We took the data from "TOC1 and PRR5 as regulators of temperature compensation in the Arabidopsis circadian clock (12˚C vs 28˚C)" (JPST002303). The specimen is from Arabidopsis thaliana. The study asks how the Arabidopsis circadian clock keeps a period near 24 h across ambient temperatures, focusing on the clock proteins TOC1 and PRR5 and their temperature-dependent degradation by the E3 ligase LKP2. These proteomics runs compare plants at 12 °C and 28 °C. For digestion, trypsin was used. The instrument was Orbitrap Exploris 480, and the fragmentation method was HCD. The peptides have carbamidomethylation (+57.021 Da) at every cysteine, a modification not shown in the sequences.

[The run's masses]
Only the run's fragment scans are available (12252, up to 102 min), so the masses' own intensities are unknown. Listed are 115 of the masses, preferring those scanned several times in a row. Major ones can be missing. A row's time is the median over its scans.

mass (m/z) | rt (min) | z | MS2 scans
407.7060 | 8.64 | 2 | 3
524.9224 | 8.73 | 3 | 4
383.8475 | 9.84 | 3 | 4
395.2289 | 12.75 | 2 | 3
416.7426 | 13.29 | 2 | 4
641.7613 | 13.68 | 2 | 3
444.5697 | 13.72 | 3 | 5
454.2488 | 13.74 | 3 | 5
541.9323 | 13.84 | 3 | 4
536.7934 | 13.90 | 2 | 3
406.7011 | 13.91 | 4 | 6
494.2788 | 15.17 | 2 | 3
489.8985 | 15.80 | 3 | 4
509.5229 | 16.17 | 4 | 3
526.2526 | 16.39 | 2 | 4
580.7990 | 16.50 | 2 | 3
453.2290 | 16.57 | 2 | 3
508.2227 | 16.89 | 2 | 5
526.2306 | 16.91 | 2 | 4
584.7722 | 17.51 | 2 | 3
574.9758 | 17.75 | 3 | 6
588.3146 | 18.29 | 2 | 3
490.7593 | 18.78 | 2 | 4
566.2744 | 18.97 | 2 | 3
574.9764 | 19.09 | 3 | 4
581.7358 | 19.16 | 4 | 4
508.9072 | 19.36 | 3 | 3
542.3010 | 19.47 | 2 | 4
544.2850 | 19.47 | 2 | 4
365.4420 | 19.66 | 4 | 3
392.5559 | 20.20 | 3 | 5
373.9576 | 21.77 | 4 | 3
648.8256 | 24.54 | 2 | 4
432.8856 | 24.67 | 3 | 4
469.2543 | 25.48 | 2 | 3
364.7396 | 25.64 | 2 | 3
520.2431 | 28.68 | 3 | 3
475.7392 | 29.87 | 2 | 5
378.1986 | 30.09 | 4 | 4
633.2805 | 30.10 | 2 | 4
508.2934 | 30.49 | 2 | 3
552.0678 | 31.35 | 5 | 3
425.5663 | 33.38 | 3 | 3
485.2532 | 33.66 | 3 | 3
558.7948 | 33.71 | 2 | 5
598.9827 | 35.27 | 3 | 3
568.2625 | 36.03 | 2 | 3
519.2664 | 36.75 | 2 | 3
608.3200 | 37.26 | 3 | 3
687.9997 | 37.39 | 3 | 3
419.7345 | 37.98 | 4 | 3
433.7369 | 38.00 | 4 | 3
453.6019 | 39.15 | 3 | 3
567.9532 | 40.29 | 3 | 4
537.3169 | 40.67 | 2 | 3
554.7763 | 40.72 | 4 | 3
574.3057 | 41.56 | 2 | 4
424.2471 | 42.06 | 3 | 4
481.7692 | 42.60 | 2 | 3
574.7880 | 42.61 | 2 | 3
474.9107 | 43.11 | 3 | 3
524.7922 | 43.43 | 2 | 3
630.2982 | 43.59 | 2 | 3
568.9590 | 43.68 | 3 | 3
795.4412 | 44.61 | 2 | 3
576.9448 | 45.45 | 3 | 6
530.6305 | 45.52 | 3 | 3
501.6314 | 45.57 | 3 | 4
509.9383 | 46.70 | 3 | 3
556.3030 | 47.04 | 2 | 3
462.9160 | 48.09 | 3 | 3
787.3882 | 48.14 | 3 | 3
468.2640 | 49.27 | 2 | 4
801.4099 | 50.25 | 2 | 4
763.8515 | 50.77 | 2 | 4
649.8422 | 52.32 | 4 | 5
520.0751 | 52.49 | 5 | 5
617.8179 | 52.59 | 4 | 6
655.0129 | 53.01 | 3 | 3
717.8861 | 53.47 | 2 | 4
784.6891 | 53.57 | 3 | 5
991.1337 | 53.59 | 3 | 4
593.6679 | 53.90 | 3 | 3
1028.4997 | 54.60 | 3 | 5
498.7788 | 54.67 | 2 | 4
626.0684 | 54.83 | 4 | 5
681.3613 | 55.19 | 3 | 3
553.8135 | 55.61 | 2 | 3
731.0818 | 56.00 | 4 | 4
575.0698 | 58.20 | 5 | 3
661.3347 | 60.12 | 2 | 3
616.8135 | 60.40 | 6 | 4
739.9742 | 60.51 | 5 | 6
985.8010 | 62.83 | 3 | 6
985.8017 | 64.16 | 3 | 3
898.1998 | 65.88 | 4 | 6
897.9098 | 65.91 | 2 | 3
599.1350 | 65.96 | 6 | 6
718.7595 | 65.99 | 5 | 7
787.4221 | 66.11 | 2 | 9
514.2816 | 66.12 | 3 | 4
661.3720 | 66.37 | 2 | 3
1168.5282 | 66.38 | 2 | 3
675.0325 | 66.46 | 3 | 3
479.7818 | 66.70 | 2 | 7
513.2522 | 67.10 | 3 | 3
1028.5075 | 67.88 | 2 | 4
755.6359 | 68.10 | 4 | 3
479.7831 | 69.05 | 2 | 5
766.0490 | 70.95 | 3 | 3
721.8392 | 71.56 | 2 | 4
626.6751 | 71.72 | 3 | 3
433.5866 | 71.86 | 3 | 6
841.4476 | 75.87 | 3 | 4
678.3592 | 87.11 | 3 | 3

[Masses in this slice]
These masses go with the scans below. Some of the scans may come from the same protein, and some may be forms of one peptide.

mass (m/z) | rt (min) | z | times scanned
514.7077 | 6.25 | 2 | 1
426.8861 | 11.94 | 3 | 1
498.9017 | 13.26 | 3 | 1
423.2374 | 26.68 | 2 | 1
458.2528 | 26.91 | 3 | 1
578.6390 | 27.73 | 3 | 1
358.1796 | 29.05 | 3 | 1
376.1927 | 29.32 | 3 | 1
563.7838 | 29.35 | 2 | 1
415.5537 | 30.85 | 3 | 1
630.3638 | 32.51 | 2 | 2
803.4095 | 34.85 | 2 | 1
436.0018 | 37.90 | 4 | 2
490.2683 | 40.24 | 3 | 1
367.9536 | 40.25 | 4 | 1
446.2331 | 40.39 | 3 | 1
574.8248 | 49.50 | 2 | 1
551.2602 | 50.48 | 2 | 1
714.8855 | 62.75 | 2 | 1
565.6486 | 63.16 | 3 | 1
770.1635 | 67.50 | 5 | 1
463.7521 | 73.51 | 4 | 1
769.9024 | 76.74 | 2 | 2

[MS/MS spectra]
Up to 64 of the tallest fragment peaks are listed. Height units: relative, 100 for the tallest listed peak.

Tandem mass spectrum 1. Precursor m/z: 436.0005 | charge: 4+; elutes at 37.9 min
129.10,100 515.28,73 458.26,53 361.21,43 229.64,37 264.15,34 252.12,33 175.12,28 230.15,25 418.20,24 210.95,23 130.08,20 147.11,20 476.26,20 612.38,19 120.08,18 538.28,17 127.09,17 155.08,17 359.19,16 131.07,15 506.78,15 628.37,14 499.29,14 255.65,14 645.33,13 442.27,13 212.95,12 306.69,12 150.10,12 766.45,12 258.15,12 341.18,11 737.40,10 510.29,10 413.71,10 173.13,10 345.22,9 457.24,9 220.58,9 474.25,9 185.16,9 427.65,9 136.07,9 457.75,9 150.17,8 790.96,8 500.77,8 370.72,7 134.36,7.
Annotation:
- y5, 515.28
- y4, 458.26
- y3, 361.21
- y4^2+, 229.64
- y1, 175.12
- b2, 230.15
- b3, 359.19
- b9^2+, 506.78
- y6, 628.37
- y5^2+, 258.15
- b3-H2O, 341.18
- b8^2+, 457.24
Peptide matches:
#1 TKEPKVETVTLGPSVR (0.99)
From: Small ribosomal subunit protein uS11y (RPS14B, Q9CAX6)

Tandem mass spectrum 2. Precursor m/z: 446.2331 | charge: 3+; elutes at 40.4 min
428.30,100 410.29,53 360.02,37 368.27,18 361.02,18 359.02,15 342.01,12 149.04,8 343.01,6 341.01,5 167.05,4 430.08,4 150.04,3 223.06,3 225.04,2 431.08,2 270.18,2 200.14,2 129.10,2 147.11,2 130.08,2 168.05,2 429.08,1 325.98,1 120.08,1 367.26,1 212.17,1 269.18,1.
Annotation:
- y1-H2O, 129.10
- y1, 147.11
- y1-NH3, 130.08
- imm(F), 120.08
Peptide matches:
#1 NSNSIREFLEK (0.60)
#2 other (0.40)
From: Proteasome subunit alpha type-7-B (PAD2, O24616) (or a close relative), if the peptide is right

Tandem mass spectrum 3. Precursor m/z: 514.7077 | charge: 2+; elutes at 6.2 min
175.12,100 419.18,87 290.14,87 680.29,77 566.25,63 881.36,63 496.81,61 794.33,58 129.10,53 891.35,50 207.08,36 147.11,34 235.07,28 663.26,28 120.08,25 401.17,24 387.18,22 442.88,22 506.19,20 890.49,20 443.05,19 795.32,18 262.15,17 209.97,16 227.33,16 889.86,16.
Annotation:
- y1, 175.12
- y3, 419.18
- y2, 290.14
- y5, 680.29
- y4, 566.25
- y7, 881.36
- y6, 794.33
- a2, 207.08
- b2, 235.07
- y5-NH3, 663.26
- imm(F), 120.08
- y3-H2O, 401.17
- precursor-NH3^2+, 506.19
Peptide matches:
#1 M[+15.9949]SNNFEDR (0.99)
From: DNA-directed RNA polymerase subunit alpha (rpoA, P56762)

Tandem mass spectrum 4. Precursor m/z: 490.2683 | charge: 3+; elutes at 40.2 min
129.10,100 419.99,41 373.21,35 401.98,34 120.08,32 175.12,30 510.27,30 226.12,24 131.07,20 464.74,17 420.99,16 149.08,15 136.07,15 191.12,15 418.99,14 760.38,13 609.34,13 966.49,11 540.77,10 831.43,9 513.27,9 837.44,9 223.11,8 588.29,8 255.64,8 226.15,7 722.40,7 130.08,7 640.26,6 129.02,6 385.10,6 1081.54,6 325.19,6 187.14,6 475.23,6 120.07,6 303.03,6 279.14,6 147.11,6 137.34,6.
Annotation:
- y3, 373.21
- imm(F), 120.08
- y1, 175.12
- y4, 510.27
- y5, 609.34
- y8, 966.49
- y9^2+, 540.77
- y7, 837.44
- y4^2+, 255.64
- y8-NH3^2+, 475.23
Peptide matches:
#1 IKFNEDLVHPTR (0.99)
From: DNA-directed RNA polymerase subunit beta'' (rpoC2, P56764)

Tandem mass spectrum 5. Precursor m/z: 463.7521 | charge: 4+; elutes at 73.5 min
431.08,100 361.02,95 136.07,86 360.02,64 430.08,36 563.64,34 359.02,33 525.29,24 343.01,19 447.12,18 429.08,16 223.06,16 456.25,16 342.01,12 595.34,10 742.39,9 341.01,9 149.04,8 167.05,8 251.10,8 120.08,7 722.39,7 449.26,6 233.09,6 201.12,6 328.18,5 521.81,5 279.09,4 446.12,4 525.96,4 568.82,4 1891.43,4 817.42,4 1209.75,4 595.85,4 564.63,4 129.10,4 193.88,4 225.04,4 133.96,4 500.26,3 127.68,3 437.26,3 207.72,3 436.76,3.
Annotation:
- imm(Y), 136.07
- y14^3+, 563.64
- y13^3+, 525.29
- y4, 456.25
- y10^2+, 595.34
- y6-NH3, 742.39
- a2, 251.10
- imm(F), 120.08
- y12-NH3^2+, 722.39
- y11^3+, 449.26
- y9^2+, 521.81
- b2, 279.09
- y7^2+ M+1, 437.26
- y7^2+, 436.76
Peptide matches:
#1 YDLDRFGIIFRPSPR (0.99)
From: NADH dehydrogenase [ubiquinone] iron-sulfur protein 7, mitochondrial (At5g11770, Q42577)

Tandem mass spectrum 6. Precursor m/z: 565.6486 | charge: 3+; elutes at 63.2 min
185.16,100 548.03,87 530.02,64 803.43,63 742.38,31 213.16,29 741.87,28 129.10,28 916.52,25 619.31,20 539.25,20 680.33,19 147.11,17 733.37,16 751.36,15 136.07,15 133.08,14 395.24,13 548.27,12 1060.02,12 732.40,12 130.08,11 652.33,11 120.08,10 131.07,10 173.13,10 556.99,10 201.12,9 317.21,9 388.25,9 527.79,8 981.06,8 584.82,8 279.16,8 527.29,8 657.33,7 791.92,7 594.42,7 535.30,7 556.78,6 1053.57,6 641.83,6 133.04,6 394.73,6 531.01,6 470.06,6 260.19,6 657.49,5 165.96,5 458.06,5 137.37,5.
Annotation:
- a2, 185.16
- y8, 803.43
- y14^2+ M+1, 742.38
- b2, 213.16
- y14^2+, 741.87
- y1-H2O, 129.10
- y9, 916.52
- y6, 619.31
- y1, 147.11
- y14-NH3^2+, 733.37
- y7, 732.40
- y1-NH3, 130.08
- y3, 317.21
- y4, 388.25
- y10^2+ M+1, 527.79
- y10^2+, 527.29
- y10, 1053.57
- y12^2+, 641.83
- imm(C(cam)), 133.04
- y2, 260.19
Peptide matches:
#1 IVSLDNHIALACAGLK (0.99)
From: Proteasome subunit alpha type-7-B (PAD2, O24616) (or a close relative)

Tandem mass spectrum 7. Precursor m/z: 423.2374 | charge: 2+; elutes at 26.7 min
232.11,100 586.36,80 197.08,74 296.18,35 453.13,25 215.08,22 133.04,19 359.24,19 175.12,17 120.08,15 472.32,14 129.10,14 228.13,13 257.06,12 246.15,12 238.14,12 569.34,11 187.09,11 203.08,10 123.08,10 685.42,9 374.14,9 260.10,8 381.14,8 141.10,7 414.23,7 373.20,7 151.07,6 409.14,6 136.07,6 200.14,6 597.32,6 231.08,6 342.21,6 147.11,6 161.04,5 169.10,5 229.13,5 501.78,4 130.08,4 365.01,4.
Annotation:
- a2, 232.11
- y5, 586.36
- a1, 133.04
- y3, 359.24
- y1, 175.12
- y4, 472.32
- NI internal, 228.13
- y2, 246.15
- y5-NH3, 569.34
- y6, 685.42
- b3, 374.14
- b2, 260.10
- NI-CO internal, 200.14
- y3-NH3, 342.21
- y2-NH3, 229.13
Peptide matches:
#1 CVNIIAR (0.99)
From: Glutamate decarboxylase 2 (GAD2, Q42472)

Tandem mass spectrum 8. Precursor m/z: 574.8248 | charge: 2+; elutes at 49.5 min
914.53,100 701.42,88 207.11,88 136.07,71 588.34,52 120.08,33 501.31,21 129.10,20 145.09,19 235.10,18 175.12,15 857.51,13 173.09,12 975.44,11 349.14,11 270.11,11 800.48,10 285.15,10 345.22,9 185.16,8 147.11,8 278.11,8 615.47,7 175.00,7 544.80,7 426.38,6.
Annotation:
- y10, 914.53
- y7, 701.42
- a2, 207.11
- imm(Y), 136.07
- y6, 588.34
- y5, 501.31
- b2, 235.10
- y1, 175.12
- y9, 857.51
- b4, 349.14
- y8, 800.48
- y3, 345.22
- YGG internal, 278.11
Peptide matches:
#1 AYGGVLSGVAVR (0.99)
From: Large ribosomal subunit protein eL34x (RPL34C, Q9LJW6)

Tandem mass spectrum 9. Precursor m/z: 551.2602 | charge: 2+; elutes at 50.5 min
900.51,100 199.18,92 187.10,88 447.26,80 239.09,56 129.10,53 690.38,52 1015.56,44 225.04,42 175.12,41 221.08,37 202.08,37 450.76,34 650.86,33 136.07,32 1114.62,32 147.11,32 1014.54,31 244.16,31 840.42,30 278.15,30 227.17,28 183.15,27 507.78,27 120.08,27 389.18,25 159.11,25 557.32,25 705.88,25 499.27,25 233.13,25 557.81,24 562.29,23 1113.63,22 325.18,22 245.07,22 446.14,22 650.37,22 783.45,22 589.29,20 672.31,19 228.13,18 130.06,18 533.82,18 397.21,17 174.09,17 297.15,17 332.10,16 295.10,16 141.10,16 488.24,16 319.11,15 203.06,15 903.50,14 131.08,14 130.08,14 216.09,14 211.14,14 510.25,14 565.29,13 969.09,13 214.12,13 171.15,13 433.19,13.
Annotation: -
Peptide matches: no peptide assigned

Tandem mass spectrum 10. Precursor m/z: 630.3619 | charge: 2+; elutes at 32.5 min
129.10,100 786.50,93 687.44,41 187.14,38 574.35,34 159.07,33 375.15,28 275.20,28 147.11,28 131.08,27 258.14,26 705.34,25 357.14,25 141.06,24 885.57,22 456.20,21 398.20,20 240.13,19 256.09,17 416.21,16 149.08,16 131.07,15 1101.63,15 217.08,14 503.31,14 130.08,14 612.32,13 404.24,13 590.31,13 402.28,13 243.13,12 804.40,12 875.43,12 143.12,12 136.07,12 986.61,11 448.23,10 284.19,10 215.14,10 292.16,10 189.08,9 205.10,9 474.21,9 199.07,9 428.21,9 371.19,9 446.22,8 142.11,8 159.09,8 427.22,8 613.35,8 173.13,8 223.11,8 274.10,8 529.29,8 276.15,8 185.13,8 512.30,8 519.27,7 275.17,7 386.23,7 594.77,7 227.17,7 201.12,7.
Annotation:
- y1-H2O, 129.10
- y7, 786.50
- y6, 687.44
- y5, 574.35
- b2, 159.07
- b4, 375.15
- y2, 275.20
- y1, 147.11
- a2, 131.08
- EK internal, 258.14
- b4-H2O, 357.14
- b2-H2O, 141.06
- y8, 885.57
- b5-H2O, 456.20
- EK-H2O internal, 240.13
- b3-H2O, 256.09
- y10, 1101.63
- TD internal, 217.08
- y4, 503.31
- y1-NH3, 130.08
- y3, 404.24
- y9, 986.61
- VLA internal, 284.19
- TD-CO internal, 189.08
- b5, 474.21
- TD-H2O internal, 199.07
- a5, 446.22
- TV-CO internal, 173.13
- b3, 274.10
- LA internal, 185.13
- y3-H2O, 386.23
- TV internal, 201.12
Peptide matches:
#1 GTDTVVLAVEKK (0.99)
From: Proteasome subunit alpha type-7-B (PAD2, O24616) (or a close relative)

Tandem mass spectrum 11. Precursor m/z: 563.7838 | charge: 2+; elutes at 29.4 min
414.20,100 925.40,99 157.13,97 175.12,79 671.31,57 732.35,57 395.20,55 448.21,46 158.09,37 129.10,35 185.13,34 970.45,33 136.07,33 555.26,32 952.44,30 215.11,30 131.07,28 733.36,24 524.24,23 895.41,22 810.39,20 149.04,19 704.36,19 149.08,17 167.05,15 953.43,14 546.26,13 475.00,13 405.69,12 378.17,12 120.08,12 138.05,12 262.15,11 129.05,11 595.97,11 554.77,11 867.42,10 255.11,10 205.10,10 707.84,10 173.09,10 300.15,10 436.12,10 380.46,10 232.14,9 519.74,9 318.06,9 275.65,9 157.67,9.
Annotation:
- y6^2+, 414.20
- y7-NH3, 925.40
- a2, 157.13
- y1, 175.12
- y5, 671.31
- b6, 732.35
- y3, 395.20
- b7^2+, 448.21
- y1-NH3, 158.09
- b2, 185.13
- imm(Y), 136.07
- precursor-NH3^2+, 555.26
- b8, 952.44
- y2-NH3, 215.11
- y4, 524.24
- b7, 895.41
- a6, 704.36
- y6-NH3^2+, 405.69
- y3-NH3, 378.17
- imm(F), 120.08
- precursor-H2O^2+, 554.77
- a7, 867.42
- b3, 300.15
- y2, 232.14
- y8-NH3^2+, 519.74
Peptide matches:
#1 ALDRFEYGR (0.99)
From: Serine/arginine-rich splicing factor RS41 (RS41, P92966)

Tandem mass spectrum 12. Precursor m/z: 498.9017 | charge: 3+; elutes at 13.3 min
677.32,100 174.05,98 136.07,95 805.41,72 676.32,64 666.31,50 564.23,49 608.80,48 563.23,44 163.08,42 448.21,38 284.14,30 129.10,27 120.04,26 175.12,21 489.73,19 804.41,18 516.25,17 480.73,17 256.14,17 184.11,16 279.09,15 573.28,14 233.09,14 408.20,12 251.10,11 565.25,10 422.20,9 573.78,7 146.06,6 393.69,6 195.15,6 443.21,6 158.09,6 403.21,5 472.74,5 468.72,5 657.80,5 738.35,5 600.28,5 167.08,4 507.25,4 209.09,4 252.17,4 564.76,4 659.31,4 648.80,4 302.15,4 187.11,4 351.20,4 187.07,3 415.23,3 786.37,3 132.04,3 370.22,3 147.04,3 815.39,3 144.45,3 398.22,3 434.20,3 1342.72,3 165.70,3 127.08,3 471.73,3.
Annotation:
- imm(Y), 136.07
- y12^2+, 666.31
- y11^2+, 608.80
- y1, 175.12
- y9^2+, 516.25
- b2, 279.09
- y10^2+, 573.28
- a2, 251.10
- y1-NH3, 158.09
- y8^2+, 472.74
- y12-NH3^2+, 657.80
- y11-NH3^2+, 600.28
- y9-H2O^2+, 507.25
- y10-NH3^2+, 564.76
- y5^2+, 351.20
Peptide matches:
#1 YDANSGGEREIQR (0.99)
From: 26S proteasome regulatory subunit 4 homolog B (RPT2B, Q9SL67)

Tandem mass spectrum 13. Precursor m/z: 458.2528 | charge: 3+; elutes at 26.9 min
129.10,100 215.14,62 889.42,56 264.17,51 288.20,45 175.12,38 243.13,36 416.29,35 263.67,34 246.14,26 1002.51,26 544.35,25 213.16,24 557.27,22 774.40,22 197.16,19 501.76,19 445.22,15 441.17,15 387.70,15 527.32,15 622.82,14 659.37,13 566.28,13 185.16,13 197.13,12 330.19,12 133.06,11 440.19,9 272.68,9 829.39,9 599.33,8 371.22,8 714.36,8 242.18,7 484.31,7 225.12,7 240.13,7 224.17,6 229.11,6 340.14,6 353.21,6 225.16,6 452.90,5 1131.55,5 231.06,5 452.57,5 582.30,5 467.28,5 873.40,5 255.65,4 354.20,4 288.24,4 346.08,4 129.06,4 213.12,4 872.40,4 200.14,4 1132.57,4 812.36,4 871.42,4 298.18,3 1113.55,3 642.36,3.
Annotation:
- LE-CO internal, 215.14
- y7, 889.42
- y4-NH3^2+, 264.17
- y2, 288.20
- y1, 175.12
- LE internal, 243.13
- y3, 416.29
- y8, 1002.51
- y4, 544.35
- y9-H2O^2+, 557.27
- y6, 774.40
- y8^2+, 501.76
- y7^2+, 445.22
- y6^2+, 387.70
- y4-NH3, 527.32
- y10^2+, 622.82
- y5, 659.37
- y9^2+, 566.28
- y5^2+, 330.19
- y4^2+, 272.68
- b7, 829.39
- b5, 599.33
- b3, 371.22
- b6, 714.36
- b2, 242.18
- b4, 484.31
- LE-H2O internal, 225.12
- b2-H2O, 224.17
- ID internal, 229.11
- b3-H2O, 353.21
- b2-NH3, 225.16
- precursor-NH3^3+ M+1, 452.90
- y9, 1131.55
- DD internal, 231.06
- precursor-NH3^3+, 452.57
- b5-NH3, 582.30
- b4-NH3, 467.28
- b3-NH3, 354.20
- DDD internal, 346.08
- y7-NH3, 872.40
- y3-NH3^2+, 200.14
- b7-NH3, 812.36
- y7-H2O, 871.42
- y9-H2O, 1113.55
Peptide matches:
#1 KLEIDDDQKLR (0.99)
From: Small ribosomal subunit protein eS6y (RPS6B, P51430) (or a close relative)

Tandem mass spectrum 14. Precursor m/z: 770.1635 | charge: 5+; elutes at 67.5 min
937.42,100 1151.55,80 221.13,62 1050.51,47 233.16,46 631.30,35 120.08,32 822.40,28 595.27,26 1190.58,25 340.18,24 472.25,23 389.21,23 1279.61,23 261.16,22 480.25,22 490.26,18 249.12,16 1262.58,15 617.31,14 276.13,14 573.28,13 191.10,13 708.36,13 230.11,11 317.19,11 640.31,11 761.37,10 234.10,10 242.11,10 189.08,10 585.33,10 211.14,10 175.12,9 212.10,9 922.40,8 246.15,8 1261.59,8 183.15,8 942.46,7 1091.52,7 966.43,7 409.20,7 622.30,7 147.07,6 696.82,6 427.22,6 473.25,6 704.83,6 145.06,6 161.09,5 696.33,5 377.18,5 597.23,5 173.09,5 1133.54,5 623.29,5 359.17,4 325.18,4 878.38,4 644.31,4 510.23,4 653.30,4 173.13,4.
Annotation: -
Peptide matches: no reliable match

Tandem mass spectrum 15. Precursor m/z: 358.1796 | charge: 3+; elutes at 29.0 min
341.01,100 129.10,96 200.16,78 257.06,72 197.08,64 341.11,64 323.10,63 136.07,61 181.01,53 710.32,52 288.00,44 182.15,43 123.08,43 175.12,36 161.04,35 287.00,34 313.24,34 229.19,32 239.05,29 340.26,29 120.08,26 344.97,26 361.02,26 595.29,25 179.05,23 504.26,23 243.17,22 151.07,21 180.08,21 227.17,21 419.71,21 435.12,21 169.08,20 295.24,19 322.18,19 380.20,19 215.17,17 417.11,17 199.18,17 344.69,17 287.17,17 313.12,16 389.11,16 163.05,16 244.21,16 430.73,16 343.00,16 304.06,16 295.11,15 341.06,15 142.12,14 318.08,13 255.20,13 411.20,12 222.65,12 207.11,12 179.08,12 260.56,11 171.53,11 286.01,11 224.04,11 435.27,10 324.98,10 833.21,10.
Annotation:
- imm(Y), 136.07
- y5, 710.32
- y1, 175.12
- imm(F), 120.08
- y4, 595.29
- y6^2+, 419.71
- y2, 322.18
- y6-NH3^2+, 411.20
- a2, 207.11
- y3, 435.27
Peptide matches:
#1 AYKDCLFR (0.99)
From: Leucine--tRNA ligase, cytoplasmic (At1g09620, F4I116)

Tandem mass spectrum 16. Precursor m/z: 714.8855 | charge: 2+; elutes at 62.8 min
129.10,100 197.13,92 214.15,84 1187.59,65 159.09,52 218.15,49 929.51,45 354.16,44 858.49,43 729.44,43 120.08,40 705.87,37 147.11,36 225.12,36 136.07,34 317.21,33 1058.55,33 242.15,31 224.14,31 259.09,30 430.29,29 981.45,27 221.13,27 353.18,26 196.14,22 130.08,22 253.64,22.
Annotation:
- y1-H2O, 129.10
- a2, 214.15
- y11, 1187.59
- y2, 218.15
- y9, 929.51
- b3-NH3, 354.16
- y8, 858.49
- y7, 729.44
- precursor-H2O^2+, 705.87
- y1, 147.11
- b2-NH3, 225.12
- y3, 317.21
- y10, 1058.55
- b2, 242.15
- b2-H2O, 224.14
- EE internal, 259.09
- y4, 430.29
- b9-H2O, 981.45
- b3-H2O, 353.18
- y1-NH3, 130.08
Peptide matches:
#1 QLEEAEIDAIVAK (0.99)
From: Proteasome subunit alpha type-7-B (PAD2, O24616)

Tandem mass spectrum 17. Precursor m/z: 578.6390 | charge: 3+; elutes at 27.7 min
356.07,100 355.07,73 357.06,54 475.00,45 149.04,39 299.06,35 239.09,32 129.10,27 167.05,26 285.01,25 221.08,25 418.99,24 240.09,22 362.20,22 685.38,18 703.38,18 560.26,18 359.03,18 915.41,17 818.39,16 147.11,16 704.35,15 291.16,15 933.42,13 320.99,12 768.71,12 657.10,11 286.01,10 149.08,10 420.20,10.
Annotation:
- y1-H2O, 129.10
- y3, 362.20
- b7-H2O, 685.38
- y8-NH3, 915.41
- y7, 818.39
- y1, 147.11
- y6, 704.35
Peptide matches:
#1 KSISSLSVNNDQVSQK (0.90)
From: DNA-directed RNA polymerase subunit beta'' (rpoC2, P56764)

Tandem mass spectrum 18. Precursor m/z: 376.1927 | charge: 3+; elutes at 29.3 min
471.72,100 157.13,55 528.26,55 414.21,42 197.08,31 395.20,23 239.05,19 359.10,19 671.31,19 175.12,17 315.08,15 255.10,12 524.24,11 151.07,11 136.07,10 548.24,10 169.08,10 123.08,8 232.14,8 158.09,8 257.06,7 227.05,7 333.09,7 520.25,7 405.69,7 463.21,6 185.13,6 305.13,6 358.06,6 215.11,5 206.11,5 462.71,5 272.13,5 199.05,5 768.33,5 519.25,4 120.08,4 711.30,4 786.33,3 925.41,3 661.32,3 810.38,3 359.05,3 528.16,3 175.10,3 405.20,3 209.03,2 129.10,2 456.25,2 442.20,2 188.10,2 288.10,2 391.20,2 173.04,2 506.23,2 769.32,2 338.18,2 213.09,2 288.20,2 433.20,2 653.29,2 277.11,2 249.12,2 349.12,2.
The same neutral mass as scan 11, at another charge and at about the same time. Recurring here: scan 11's b2, y1, y2, y3, y4, y5 and y6^2+.
Annotation:
- y7^2+, 471.72
- a2, 157.13
- y8^2+, 528.26
- y6^2+, 414.21
- y3, 395.20
- y5, 671.31
- y1, 175.12
- y4, 524.24
- imm(Y), 136.07
- DRFE internal, 548.24
- y2, 232.14
- y1-NH3, 158.09
- y6-NH3^2+, 405.69
- b2, 185.13
- y2-NH3, 215.11
- y7-H2O^2+, 462.71
- DR internal, 272.13
- y8-H2O^2+, 519.25
- imm(F), 120.08
- y7-NH3, 925.41
- y6-NH3, 810.38
- y6-H2O^2+, 405.20
- b4, 456.25
- y4-H2O, 506.23
- y5-H2O, 653.29
- FE internal, 277.11
Peptide matches:
#1 ALDRFEYGR (0.99)
From: Serine/arginine-rich splicing factor RS41 (RS41, P92966)

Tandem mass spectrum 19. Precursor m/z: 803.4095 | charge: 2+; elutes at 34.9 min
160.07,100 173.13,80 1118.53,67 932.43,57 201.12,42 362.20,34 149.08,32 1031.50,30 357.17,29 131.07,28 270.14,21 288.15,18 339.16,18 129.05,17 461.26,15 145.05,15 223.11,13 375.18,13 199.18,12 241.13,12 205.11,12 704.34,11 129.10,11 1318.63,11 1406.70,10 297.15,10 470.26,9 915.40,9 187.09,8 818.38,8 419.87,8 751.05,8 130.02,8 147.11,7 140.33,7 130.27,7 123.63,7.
Against scan 17, this peptide measures about 128.09 Da lighter. The peaks in common include scan 17's y1, y3, y6 and y7.
Annotation:
- a2, 173.13
- y10, 1118.53
- y8, 932.43
- b2, 201.12
- y3, 362.20
- y9, 1031.50
- b4-H2O, 357.17
- b3-H2O, 270.14
- b3, 288.15
- y4, 461.26
- b4, 375.18
- y6, 704.34
- y1-H2O, 129.10
- y12, 1318.63
- b5-H2O, 470.26
- y8-NH3, 915.40
- y7, 818.38
- y1, 147.11
Peptide matches:
#1 SISSLSVNNDQVSQK (0.99)
From: DNA-directed RNA polymerase subunit beta'' (rpoC2, P56764)

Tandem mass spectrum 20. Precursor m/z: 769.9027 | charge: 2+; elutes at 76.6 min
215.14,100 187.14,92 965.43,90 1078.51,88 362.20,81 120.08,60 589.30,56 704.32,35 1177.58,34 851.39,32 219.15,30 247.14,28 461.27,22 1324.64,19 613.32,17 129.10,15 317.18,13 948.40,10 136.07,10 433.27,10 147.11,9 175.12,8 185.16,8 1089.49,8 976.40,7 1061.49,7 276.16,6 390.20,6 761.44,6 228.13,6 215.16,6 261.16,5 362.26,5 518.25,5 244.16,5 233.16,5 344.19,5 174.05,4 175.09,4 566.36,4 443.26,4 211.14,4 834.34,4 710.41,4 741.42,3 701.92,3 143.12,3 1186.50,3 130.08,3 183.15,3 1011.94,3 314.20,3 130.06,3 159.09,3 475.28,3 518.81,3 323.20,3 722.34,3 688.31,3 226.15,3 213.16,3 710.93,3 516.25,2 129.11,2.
Annotation:
- b2, 215.14
- a2, 187.14
- y8, 965.43
- y9, 1078.51
- b3, 362.20
- imm(F), 120.08
- y5, 589.30
- y6, 704.32
- y10, 1177.58
- y7, 851.39
- FV-CO internal, 219.15
- FV internal, 247.14
- b4, 461.27
- y11, 1324.64
- y8-NH3, 948.40
- a4, 433.27
- y1, 175.12
- VI-CO internal, 185.16
- y9-NH3, 1061.49
- y2, 276.16
- y3, 390.20
- IN internal, 228.13
- LF internal, 261.16
- LF-CO internal, 233.16
- b3-H2O, 344.19
- b4-H2O, 443.26
- VI internal, 213.16
- imm(R), 129.11
Peptide matches:
#1 TLFVINFDAQNTR (0.99)
From: Serine/arginine-rich splicing factor RS41 (RS41, P92966)

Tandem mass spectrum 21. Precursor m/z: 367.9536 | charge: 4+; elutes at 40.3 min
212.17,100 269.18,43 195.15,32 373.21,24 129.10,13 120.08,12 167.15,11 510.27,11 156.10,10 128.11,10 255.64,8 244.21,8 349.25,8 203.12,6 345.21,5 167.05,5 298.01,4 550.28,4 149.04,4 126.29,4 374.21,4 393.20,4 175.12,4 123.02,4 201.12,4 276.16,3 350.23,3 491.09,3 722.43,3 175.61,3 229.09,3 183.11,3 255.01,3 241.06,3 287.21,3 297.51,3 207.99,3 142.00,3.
Same neutral mass as scan 4, in a different charge state and at about the same time. Recurring here: scan 4's y1, y3, y4 and y4^2+.
Annotation:
- y3, 373.21
- imm(F), 120.08
- y4, 510.27
- y4^2+, 255.64
- y1, 175.12
- y2, 276.16
- y6, 722.43
Peptide matches:
#1 IKFNEDLVHPTR (0.90)
From: DNA-directed RNA polymerase subunit beta'' (rpoC2, P56764)

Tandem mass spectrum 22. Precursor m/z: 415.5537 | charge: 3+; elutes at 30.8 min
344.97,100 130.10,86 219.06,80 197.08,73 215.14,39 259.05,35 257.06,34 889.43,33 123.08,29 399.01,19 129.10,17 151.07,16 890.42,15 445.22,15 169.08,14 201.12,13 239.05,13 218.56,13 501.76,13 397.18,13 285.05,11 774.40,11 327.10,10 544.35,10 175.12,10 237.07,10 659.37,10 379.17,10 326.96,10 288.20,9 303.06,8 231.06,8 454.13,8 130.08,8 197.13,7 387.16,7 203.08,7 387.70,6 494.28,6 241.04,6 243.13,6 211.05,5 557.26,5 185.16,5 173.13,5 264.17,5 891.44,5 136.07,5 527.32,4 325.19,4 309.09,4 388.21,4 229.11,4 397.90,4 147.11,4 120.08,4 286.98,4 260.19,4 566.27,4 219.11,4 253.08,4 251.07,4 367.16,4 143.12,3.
Relative to scan 13, this peptide measures about 128.10 Da lighter. Recurring here: scan 13's y4, y5, y6, y6^2+, y7, y7^2+, y8^2+ and y9^2+. Shifted by that mass: that scan's b3 to 243.13 (b2 here).
Annotation:
- a2, 215.14
- y7, 889.43
- y7^2+, 445.22
- y8^2+, 501.76
- y6, 774.40
- y4, 544.35
- y1, 175.12
- y5, 659.37
- y2, 288.20
- y6^2+, 387.70
- b2, 243.13
- y4-NH3^2+, 264.17
- y4-NH3, 527.32
- y9^2+, 566.27
Peptide matches:
#1 LEIDDDQKLR (0.99)
From: Small ribosomal subunit protein eS6y (RPS6B, P51430) (or a close relative)

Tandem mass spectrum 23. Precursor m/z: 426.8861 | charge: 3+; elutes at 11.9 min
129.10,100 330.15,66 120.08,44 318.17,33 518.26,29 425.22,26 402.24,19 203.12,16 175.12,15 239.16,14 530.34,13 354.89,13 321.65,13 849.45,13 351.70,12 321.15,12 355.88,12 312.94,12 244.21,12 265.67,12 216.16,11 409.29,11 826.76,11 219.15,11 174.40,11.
Annotation:
- imm(F), 120.08
- y9^2+, 518.26
- y7^2+, 425.22
- y3, 402.24
- y1, 175.12
- y4, 530.34
- y7, 849.45
- y6^2+, 351.70
- y4^2+, 265.67
Peptide matches:
#1 DKGEFGDKNIR (0.99)
From: Phospholipase D delta (PLDDELTA, Q9C5Y0)

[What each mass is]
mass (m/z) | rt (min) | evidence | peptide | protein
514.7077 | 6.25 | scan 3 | M[+15.9949]SNNFEDR | rpoA
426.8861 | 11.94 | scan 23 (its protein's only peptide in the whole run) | DKGEFGDKNIR | PLDDELTA (rests on one peptide)
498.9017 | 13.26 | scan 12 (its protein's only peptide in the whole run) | YDANSGGEREIQR | RPT2B (rests on one peptide)
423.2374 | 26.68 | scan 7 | CVNIIAR | GAD2
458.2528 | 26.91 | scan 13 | KLEIDDDQKLR | RPS6B (or a close relative)
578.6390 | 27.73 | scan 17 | KSISSLSVNNDQVSQK | rpoC2
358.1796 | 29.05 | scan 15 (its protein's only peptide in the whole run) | AYKDCLFR | At1g09620 (rests on one peptide)
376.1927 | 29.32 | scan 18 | ALDRFEYGR | RS41
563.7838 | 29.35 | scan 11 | ALDRFEYGR | RS41
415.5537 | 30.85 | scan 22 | LEIDDDQKLR | RPS6B (or a close relative)
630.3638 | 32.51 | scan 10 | GTDTVVLAVEKK | PAD2 (or a close relative)
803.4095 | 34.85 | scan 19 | SISSLSVNNDQVSQK | rpoC2
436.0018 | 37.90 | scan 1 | TKEPKVETVTLGPSVR | RPS14B
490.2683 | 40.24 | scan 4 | IKFNEDLVHPTR | rpoC2
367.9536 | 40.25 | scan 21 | IKFNEDLVHPTR | rpoC2
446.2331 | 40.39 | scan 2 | NSNSIREFLEK (uncertain) | PAD2 (or a close relative), if the peptide is right
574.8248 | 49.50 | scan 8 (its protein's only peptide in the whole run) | AYGGVLSGVAVR | RPL34C (rests on one peptide)
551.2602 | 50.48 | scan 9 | not assigned | -
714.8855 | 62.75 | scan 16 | QLEEAEIDAIVAK | PAD2
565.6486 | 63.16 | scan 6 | IVSLDNHIALACAGLK | PAD2 (or a close relative)
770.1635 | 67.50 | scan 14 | not assigned | -
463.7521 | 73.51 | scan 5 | YDLDRFGIIFRPSPR | At5g11770
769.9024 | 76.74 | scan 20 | TLFVINFDAQNTR | RS41

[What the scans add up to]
- Scans 4, 17, 19 and 21: 3 peptides of DNA-directed RNA polymerase subunit beta'' (rpoC2, P56764). These scans cover residues 362-373 and 510-525 of its 1376 residues.
- Scans 6, 10 and 16: 3 peptides of Proteasome subunit alpha type-7-B (PAD2, O24616). These scans cover residues 38-49, 63-78 and 219-231 of its 250 residues. 2 of the peptides could also come from a close relative. Scan 2 may belong here too.
- Scans 11, 18 and 20: 2 peptides of Serine/arginine-rich splicing factor RS41 (RS41, P92966). These scans cover residues 54-62 and 97-109 of its 356 residues.
- Scans 13 and 22: 2 peptides of Small ribosomal subunit protein eS6y (RPS6B, P51430). These scans cover residues 15-25 of its 249 residues. Each could also come from a close relative.